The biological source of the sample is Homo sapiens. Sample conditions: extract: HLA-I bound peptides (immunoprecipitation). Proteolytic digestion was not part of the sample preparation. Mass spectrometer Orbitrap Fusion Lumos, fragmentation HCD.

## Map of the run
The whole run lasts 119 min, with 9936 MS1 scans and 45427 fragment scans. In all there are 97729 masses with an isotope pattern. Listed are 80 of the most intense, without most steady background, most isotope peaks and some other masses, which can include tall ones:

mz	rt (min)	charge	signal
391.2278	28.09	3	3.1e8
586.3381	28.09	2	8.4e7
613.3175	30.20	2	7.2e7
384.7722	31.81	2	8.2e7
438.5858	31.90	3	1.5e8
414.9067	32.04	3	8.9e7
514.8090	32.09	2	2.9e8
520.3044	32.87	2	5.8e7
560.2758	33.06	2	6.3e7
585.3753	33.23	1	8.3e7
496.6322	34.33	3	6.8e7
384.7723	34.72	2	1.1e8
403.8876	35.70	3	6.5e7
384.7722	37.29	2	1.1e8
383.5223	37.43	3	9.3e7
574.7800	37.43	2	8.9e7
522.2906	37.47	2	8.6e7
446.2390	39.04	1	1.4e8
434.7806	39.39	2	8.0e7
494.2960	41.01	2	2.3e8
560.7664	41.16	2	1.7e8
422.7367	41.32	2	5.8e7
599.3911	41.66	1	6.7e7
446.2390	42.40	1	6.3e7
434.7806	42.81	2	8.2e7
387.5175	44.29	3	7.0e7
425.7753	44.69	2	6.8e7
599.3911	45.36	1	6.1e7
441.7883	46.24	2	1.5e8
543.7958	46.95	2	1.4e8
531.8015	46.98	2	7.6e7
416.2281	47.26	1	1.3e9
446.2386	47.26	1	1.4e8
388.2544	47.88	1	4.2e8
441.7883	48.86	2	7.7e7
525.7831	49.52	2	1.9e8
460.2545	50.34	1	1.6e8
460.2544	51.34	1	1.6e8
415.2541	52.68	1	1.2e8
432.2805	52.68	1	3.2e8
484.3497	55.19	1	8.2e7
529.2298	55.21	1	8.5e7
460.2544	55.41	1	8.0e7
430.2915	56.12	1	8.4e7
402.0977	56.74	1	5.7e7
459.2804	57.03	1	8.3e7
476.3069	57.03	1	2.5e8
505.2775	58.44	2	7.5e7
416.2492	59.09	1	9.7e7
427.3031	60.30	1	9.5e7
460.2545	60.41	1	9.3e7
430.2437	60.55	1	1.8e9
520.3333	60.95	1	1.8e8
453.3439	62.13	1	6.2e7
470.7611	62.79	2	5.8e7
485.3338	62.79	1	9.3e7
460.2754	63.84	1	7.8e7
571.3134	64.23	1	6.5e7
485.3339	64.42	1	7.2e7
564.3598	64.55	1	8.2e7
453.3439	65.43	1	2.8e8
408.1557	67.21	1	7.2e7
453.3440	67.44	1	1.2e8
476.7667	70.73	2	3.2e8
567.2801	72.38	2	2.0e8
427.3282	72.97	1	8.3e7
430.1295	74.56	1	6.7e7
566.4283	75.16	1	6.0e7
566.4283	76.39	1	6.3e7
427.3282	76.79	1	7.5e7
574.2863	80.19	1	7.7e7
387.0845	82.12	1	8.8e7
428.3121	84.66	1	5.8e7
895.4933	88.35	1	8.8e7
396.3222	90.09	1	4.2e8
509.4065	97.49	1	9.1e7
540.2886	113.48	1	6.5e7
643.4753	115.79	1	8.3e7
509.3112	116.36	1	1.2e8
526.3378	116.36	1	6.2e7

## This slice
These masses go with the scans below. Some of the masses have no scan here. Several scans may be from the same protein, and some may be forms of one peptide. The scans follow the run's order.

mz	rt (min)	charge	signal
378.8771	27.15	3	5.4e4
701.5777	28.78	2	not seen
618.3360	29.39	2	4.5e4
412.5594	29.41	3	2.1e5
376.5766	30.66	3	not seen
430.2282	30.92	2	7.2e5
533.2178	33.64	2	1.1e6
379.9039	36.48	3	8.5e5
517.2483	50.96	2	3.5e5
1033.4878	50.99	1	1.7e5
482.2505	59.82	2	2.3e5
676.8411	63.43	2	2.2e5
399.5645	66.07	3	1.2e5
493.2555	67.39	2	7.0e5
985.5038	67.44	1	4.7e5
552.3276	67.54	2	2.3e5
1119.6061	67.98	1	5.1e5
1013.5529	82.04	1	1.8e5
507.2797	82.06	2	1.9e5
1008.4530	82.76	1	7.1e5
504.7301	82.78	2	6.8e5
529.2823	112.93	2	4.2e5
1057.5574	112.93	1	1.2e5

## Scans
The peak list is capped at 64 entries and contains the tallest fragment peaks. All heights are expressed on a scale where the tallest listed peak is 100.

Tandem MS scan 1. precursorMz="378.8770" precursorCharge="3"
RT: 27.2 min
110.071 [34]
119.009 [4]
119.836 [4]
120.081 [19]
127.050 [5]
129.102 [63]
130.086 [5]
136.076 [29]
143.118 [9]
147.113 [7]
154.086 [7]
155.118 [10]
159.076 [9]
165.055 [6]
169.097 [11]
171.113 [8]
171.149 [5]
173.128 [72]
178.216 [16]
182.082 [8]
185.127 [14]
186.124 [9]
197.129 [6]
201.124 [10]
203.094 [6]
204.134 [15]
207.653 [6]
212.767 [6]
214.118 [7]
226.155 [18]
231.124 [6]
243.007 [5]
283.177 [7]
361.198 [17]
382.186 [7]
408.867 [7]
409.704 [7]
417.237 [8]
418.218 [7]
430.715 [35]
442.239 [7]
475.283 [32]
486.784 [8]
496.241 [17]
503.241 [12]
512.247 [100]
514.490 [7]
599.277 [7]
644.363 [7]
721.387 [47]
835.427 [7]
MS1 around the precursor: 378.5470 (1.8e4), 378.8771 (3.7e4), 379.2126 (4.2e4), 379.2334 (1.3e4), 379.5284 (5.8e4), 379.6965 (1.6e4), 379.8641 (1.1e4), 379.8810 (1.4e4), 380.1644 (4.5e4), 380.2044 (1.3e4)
Interpretation: TVVNPKYEGK [very high, 99%]
What each peak is:
173.128 a2
129.102 y1-H2O
721.387 y6
136.076 immonium Y
496.241 y4
361.198 y6++
204.134 y2
201.124 b2
186.124 y2-H2O
835.427 y7
418.218 y7++
147.113 y1
409.704 y7-NH3++
130.086 y1-NH3

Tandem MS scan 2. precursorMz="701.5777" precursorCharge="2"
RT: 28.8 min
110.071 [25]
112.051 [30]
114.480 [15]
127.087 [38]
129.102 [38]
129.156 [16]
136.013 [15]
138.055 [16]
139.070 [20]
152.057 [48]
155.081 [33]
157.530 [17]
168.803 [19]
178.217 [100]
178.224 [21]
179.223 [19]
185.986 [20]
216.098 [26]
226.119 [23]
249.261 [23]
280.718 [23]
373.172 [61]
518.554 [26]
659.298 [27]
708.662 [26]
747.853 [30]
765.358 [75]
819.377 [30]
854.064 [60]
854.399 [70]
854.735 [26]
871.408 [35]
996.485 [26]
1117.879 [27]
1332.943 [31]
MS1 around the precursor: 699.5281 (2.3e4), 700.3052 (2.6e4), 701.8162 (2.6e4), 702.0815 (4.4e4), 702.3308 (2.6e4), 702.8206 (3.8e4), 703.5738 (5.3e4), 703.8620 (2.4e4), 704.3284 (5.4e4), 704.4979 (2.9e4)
Interpretation: unidentified

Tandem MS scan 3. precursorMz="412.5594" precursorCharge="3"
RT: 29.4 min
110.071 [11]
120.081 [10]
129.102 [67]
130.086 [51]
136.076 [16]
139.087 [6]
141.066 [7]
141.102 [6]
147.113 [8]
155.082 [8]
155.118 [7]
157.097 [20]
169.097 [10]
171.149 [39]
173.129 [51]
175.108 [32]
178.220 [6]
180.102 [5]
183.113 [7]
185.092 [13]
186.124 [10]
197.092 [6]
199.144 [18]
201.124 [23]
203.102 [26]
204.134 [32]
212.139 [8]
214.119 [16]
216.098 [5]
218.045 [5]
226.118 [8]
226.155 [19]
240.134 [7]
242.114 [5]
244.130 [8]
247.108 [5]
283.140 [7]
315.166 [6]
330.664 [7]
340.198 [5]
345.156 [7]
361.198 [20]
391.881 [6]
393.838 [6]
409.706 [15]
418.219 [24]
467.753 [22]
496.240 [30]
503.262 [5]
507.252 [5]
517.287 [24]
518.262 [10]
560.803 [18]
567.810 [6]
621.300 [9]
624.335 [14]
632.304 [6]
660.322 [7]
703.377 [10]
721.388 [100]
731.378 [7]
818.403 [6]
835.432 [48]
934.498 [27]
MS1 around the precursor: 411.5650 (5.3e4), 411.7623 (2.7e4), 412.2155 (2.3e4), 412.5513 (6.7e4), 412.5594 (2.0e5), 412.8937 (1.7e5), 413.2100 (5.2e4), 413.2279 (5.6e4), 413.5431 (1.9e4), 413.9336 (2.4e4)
Relative to scan 1, this peptide measures about 101.05 Da heavier. Shared peaks include that scan's y1, y2, y4, y6, y6++, y7 and y7++.
Interpretation: TTVVNPKYEGK [very high, 99%]
What each peak is:
721.388 y6
129.102 y1-H2O
130.086 y1-NH3
173.129 int TV-CO
835.432 y7
171.149 int VV-CO
175.108 a2
204.134 y2
496.240 y4
934.498 y8
203.102 b2
418.219 y7++
517.287 y9++
201.124 int TV
467.753 y8++
361.198 y6++
226.155 int PK
199.144 int VV
214.119 int VN
136.076 immonium Y
409.706 y7-NH3++
624.335 y5
185.092 b2-H2O
703.377 y6-H2O
186.124 y2-H2O
518.262 int PKYE
147.113 y1
183.113 int TV-H2O
315.166 y3-H2O
818.403 y7-NH3
567.810 y10++
503.262 int NPKY
340.198 int NPK

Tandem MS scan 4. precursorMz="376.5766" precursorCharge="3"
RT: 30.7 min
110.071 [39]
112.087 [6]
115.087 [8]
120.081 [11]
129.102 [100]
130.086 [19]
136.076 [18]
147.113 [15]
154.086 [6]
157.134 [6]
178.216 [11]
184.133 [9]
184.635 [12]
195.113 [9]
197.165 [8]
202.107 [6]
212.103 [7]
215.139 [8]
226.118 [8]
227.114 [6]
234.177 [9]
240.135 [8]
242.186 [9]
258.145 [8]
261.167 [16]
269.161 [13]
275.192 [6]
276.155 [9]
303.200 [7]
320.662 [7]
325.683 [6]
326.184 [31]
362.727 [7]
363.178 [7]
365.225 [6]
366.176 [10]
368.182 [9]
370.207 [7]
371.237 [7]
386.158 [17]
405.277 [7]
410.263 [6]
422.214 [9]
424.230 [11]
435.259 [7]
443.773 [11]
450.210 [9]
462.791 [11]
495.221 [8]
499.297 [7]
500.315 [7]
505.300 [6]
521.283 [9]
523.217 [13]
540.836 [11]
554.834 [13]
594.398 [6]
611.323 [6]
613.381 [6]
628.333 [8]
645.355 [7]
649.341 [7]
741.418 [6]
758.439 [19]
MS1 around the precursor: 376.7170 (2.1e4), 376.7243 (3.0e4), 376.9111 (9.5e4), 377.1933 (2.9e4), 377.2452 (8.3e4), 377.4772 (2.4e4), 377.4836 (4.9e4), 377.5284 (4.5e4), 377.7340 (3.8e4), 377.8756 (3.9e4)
Interpretation: KIKIQQIEK [very high, 99%]
What each peak is:
129.102 y1-H2O
758.439 y6
130.086 y1-NH3
147.113 y1
443.773 y7++
242.186 b2
276.155 y2
258.145 y2-H2O
628.333 y5-NH3
500.315 y8++
645.355 y5
435.259 y7-NH3++
741.418 y6-NH3
594.398 b5-NH3

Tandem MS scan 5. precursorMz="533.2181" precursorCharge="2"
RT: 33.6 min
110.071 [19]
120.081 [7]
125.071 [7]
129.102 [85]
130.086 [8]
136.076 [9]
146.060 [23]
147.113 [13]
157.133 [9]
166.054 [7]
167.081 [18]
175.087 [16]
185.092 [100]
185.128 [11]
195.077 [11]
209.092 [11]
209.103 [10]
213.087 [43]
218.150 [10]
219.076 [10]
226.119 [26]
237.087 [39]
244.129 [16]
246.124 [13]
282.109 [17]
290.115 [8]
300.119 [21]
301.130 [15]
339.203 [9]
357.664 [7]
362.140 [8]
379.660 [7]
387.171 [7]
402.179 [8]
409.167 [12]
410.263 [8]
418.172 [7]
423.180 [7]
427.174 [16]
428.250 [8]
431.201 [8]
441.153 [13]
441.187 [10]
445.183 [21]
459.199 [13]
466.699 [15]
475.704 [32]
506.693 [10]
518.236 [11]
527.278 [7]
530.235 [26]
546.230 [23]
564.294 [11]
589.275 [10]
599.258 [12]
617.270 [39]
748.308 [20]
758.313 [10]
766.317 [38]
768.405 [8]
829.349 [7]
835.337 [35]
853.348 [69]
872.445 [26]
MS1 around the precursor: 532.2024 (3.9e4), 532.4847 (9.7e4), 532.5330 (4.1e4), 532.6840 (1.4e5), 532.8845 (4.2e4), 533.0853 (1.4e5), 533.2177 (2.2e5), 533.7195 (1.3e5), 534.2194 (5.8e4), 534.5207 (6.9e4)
Interpretation: no confident match

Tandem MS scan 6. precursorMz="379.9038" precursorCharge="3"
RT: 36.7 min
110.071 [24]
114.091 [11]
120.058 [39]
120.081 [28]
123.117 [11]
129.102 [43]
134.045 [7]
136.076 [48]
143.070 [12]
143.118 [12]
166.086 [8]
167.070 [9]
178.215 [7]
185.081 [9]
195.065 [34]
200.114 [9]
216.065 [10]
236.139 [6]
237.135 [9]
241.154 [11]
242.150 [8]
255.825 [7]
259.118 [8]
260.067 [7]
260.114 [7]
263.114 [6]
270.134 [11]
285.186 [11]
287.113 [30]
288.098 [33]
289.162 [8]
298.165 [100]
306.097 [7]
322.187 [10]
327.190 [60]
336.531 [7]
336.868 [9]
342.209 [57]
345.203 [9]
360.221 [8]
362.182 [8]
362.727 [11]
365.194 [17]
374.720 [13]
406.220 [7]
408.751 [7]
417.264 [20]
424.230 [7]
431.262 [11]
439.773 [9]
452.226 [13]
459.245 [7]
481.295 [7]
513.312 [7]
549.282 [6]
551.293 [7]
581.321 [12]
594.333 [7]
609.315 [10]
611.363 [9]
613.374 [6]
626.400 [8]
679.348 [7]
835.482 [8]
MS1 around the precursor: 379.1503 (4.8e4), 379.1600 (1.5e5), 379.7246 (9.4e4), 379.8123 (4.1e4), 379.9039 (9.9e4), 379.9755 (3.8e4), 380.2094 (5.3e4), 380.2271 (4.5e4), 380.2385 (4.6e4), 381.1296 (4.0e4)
Interpretation: unassigned

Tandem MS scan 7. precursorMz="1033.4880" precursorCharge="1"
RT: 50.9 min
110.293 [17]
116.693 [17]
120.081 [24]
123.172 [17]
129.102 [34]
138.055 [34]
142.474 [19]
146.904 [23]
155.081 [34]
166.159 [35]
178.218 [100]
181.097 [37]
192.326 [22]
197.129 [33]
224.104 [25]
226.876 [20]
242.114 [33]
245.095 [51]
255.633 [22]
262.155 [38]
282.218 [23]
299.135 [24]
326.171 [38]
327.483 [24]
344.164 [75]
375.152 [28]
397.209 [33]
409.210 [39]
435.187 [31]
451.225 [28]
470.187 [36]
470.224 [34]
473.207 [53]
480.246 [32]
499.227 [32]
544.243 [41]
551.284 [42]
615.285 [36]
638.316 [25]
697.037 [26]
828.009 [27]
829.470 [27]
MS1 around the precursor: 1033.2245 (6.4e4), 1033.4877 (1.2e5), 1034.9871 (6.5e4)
Interpretation: M[+15.9949]PVEAASEAL [very high, 98%]
What each peak is:
344.164 b3
473.207 b4
245.095 b2
551.284 b6-CH4SO
544.243 b5
409.210 b4-CH4SO
181.097 b2-CH4SO
615.285 b6
480.246 b5-CH4SO
638.316 b7-CH4SO

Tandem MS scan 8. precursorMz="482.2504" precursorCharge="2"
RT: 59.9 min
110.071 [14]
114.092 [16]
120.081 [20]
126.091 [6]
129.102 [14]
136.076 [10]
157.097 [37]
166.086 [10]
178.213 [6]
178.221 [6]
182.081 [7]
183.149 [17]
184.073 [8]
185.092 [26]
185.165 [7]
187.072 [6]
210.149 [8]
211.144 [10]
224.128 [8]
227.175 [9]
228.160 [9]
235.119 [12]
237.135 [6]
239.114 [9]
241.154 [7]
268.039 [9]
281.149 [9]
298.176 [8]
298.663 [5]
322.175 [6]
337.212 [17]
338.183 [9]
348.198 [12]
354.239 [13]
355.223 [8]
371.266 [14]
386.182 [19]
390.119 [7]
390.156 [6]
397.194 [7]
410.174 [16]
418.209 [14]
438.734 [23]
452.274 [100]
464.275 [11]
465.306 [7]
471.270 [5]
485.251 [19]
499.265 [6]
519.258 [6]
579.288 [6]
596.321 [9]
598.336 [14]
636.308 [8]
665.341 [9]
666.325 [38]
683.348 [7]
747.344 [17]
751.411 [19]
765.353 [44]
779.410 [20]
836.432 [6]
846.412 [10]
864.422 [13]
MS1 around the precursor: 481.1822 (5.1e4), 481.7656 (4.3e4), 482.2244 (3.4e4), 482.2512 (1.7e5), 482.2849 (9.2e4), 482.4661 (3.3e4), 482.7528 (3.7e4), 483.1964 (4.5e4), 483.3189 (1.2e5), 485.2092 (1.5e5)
Interpretation: SPIFTHVY [very high, 99%]
What each peak is:
666.325 y5
157.097 a2
185.092 b2
438.734 y7++
120.081 immonium F
779.410 y6
485.251 int FTHV
386.182 int FTH
110.071 immonium H
418.209 y3
136.076 immonium Y
338.183 int THV
665.341 b6-H2O
281.149 y2
596.321 int PIFTH
298.176 b3
683.348 b6
182.081 y1
519.258 y4
499.265 int IFTH

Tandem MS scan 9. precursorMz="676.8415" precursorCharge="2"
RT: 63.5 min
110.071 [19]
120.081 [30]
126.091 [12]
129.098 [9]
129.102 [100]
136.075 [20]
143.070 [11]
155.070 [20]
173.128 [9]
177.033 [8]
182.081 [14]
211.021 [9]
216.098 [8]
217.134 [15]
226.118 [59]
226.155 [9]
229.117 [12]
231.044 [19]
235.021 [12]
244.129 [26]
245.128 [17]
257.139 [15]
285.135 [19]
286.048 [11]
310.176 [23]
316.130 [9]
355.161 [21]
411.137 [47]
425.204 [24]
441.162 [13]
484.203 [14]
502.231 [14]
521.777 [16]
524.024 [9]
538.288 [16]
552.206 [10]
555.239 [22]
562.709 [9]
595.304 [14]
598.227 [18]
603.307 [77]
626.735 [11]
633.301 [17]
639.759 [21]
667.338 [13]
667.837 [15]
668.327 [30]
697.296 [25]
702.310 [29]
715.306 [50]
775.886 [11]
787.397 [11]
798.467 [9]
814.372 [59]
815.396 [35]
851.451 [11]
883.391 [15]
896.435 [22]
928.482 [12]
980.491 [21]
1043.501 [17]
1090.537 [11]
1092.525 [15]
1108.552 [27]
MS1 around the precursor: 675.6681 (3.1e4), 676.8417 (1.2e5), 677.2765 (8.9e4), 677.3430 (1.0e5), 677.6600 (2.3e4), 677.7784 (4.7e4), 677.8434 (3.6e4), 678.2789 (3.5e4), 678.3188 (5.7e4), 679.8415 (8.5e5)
Interpretation: FPQEEAIIDKY [very high, 99%]
What each peak is:
603.307 y10++
815.396 b7
120.081 immonium F
668.327 prec-NH3++
702.310 b6
1108.552 y9
425.204 y3
310.176 y2
555.239 int PQEEA
355.161 int PQE
980.491 y8
136.075 immonium Y
245.128 b2
1043.501 b9
538.288 y4
217.134 a2
667.837 prec-H2O++
182.081 y1
484.203 int PQEE
502.231 b4
928.482 b8
787.397 a7
851.451 y7
1090.537 y9-H2O

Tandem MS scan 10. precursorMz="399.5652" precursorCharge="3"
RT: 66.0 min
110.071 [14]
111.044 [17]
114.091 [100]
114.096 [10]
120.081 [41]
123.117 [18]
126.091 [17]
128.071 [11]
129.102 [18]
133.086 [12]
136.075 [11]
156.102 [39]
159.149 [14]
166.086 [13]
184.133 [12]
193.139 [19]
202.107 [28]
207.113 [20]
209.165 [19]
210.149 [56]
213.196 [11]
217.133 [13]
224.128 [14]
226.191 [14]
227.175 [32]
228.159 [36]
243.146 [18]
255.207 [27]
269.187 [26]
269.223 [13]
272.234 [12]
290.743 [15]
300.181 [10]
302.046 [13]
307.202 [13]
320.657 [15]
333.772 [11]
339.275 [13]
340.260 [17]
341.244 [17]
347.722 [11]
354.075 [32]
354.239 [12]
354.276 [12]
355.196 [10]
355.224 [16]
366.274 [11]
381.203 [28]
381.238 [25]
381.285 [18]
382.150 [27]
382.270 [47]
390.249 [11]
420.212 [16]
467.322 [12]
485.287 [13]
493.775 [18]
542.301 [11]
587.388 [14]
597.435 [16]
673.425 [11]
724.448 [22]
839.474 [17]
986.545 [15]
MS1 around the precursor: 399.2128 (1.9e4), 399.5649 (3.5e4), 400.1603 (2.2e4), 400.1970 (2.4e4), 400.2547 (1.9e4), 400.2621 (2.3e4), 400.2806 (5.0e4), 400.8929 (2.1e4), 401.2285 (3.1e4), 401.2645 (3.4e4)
Interpretation: LPFDHSRVIL [high, 90%]
What each peak is:
114.091 y1-H2O
120.081 immonium F
227.175 y2-H2O
724.448 y6
493.775 y8++
839.474 y7
986.545 y8
587.388 y5
110.071 immonium H
542.301 y9++

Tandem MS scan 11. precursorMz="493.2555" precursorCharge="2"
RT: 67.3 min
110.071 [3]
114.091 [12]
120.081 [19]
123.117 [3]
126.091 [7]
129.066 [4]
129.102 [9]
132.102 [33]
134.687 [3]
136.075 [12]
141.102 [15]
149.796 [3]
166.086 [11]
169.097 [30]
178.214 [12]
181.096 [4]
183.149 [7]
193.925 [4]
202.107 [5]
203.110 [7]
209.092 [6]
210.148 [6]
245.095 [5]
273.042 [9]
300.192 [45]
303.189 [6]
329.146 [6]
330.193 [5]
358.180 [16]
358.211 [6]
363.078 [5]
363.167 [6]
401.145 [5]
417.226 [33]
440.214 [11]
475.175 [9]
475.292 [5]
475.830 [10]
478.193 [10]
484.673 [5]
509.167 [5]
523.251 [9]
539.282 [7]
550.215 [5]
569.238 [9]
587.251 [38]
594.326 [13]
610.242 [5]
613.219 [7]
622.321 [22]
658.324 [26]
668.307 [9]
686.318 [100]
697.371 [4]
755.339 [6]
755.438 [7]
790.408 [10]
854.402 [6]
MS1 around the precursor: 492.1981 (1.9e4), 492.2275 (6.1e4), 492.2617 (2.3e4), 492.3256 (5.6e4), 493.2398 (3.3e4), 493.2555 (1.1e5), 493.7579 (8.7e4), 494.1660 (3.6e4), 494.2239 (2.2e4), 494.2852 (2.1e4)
Interpretation: M[+15.9949]PIGGDVPAL [very high, 99%]
What each peak is:
686.318 b7
300.192 y3
587.251 b6
132.102 y1
658.324 a7
622.321 b7-CH4SO
358.180 b3
114.091 y1-H2O
440.214 int PIGGD
790.408 b9-CH4SO
523.251 b6-CH4SO
569.238 b6-H2O
668.307 b7-H2O
539.282 int PIGGDV
854.402 b9
329.146 int GGDV
245.095 b2
181.096 b2-CH4SO

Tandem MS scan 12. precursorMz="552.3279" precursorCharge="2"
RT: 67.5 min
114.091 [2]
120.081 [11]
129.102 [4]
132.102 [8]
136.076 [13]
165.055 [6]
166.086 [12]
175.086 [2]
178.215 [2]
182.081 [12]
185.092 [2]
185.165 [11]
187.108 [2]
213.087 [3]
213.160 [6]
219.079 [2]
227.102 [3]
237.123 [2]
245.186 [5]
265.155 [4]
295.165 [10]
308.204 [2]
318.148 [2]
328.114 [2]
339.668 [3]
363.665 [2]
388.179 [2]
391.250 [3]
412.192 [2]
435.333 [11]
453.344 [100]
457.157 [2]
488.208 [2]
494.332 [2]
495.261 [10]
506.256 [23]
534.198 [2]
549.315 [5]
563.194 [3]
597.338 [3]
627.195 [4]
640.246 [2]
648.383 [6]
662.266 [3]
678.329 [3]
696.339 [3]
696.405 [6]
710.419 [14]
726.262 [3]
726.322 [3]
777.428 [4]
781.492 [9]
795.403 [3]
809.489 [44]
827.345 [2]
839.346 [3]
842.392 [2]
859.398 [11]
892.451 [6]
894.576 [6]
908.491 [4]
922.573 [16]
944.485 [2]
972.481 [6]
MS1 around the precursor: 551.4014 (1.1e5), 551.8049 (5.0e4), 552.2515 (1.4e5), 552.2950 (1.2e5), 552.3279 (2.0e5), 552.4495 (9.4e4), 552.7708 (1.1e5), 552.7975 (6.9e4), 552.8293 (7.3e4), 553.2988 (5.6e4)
Interpretation: IPRETLVLY [very high, 98%]
What each peak is:
809.489 b7
922.573 b8
710.419 b6
136.076 immonium Y
182.081 y1
295.165 y2
781.492 a7
696.405 int PRETLV
894.576 a8
597.338 b5

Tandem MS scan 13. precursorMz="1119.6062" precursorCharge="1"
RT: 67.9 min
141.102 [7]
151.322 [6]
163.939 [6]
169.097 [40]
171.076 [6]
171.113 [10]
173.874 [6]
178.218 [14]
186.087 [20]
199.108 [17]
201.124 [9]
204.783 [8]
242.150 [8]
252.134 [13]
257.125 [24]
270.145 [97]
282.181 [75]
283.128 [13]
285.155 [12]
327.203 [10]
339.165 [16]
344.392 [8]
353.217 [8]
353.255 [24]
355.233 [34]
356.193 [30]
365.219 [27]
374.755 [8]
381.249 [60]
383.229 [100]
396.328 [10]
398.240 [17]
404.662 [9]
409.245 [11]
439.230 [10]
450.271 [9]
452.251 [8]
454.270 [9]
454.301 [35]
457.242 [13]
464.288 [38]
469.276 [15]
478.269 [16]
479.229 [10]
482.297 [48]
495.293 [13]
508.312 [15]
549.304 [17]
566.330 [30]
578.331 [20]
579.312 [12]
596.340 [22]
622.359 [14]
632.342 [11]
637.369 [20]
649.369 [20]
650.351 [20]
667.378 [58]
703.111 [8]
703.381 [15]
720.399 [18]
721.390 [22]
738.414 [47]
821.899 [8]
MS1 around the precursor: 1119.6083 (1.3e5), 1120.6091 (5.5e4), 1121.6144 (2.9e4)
Interpretation: TPALVNAAVTY [very high, 99%]
What each peak is:
383.229 b4
270.145 b3
282.181 int PAL
381.249 int PALV
667.378 b7
482.297 b5
738.414 b8
169.097 int PA
464.288 b5-H2O
454.301 a5
355.233 a4
566.330 int PALVNA
356.193 int VNAA
257.125 int NAA
596.340 b6
721.390 b8-NH3
186.087 int NA
649.369 b7-H2O
578.331 b6-H2O
650.351 b7-NH3
720.399 b8-H2O
398.240 int ALVN
199.108 b2
283.128 y2
495.293 int PALVN
285.155 int VNA
579.312 b6-NH3
171.113 a2
327.203 int LVN
201.124 int VT
242.150 a3
141.102 int PA-CO

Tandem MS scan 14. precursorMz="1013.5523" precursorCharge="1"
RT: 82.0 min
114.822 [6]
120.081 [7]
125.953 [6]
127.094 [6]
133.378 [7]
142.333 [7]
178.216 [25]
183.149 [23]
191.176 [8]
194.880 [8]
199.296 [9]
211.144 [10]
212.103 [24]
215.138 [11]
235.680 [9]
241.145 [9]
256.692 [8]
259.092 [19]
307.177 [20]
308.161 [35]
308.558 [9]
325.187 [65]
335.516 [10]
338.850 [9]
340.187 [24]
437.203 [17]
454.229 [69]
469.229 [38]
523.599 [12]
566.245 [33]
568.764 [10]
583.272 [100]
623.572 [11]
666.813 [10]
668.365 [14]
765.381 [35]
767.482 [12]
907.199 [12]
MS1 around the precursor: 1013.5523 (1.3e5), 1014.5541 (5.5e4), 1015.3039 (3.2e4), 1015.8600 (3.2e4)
Interpretation: NPIEEISVL [high, 95%]
What each peak is:
583.272 b5
454.229 b4
325.187 b3
469.229 int PIEE
765.381 b7-H2O
566.245 b5-NH3
340.187 int PIE
212.103 b2
183.149 int PI-CO
259.092 int EE
437.203 b4-NH3
211.144 int PI

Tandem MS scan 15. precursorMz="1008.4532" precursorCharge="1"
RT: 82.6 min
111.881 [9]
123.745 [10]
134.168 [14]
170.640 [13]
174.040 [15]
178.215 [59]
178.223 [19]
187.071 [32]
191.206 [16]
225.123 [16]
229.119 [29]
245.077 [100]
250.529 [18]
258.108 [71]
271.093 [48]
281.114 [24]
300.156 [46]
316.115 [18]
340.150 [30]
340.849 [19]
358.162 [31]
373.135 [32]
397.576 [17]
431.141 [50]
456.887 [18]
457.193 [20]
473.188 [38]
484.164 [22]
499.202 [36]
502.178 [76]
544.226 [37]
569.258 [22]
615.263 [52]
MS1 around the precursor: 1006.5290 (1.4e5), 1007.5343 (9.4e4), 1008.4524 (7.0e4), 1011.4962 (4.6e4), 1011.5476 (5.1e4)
Interpretation: DEIDAALDF [very high, 99%]
What each peak is:
245.077 b2
258.108 int DAA
615.263 b6
300.156 int IDA
473.188 b4
544.226 b5
358.162 b3
281.114 y2

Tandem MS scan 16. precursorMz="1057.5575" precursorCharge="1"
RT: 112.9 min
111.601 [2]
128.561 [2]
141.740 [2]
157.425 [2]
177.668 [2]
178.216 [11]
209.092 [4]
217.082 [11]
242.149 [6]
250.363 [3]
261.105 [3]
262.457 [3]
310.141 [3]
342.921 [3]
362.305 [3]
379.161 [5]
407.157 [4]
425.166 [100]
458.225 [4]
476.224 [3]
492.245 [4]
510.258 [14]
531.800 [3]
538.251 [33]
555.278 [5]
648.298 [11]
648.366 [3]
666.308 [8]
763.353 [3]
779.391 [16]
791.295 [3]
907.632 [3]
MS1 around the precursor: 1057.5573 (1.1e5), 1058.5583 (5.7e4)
Interpretation: [-17.0265]-QPTDLQLLF [very high, 99%]
What each peak is:
425.166 b4
538.251 b5
779.391 b7
510.258 a5
217.082 int TD
648.298 b6-H2O
666.308 b6
242.149 int LQ
555.278 int PTDLQ
209.092 b2
407.157 b4-H2O
458.225 int TDLQ
310.141 b3

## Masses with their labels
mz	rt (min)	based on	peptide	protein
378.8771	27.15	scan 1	TVVNPKYEGK	ITGB1
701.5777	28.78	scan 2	unlabelled	-
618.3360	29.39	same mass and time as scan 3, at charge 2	TTVVNPKYEGK	ITGB1
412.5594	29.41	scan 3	TTVVNPKYEGK	ITGB1
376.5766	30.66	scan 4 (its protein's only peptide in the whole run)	KIKIQQIEK	UBE4A (rests on one peptide)
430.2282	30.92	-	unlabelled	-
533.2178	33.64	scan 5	unlabelled	-
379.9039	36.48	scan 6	unlabelled	-
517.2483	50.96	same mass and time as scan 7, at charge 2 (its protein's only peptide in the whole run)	M[+15.9949]PVEAASEAL	PCDH12 (rests on one peptide)
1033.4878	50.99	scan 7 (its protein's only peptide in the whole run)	M[+15.9949]PVEAASEAL	PCDH12 (rests on one peptide)
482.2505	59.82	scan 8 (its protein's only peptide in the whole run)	SPIFTHVY	CWC22 (rests on one peptide)
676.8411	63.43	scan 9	FPQEEAIIDKY	RETSAT
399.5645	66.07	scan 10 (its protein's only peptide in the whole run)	LPFDHSRVIL	PTPN6 (rests on one peptide)
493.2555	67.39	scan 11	M[+15.9949]PIGGDVPAL	UTRN
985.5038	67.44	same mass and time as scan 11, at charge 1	M[+15.9949]PIGGDVPAL	UTRN
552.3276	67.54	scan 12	IPRETLVLY	CYP20A1
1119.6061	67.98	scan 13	TPALVNAAVTY	ATP5MG (or a close relative)
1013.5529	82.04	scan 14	NPIEEISVL	SMC4
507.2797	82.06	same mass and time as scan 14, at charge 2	NPIEEISVL	SMC4
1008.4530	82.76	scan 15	DEIDAALDF	SMC4
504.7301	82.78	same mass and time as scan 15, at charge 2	DEIDAALDF	SMC4
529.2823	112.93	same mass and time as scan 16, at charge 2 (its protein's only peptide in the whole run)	[-17.0265]-QPTDLQLLF	MTMR10 (rests on one peptide)
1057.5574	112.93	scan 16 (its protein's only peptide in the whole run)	[-17.0265]-QPTDLQLLF	MTMR10 (rests on one peptide)

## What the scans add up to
- Scans 1 and 3: 2 peptides of Integrin beta-1 (ITGB1, P05556). These scans cover residues 788-798 of its 798 residues.
- Scans 14 and 15: 2 peptides of Structural maintenance of chromosomes protein 4 (SMC4, Q9NTJ3). These scans cover residues 1050-1058 and 1219-1227 of its 1288 residues.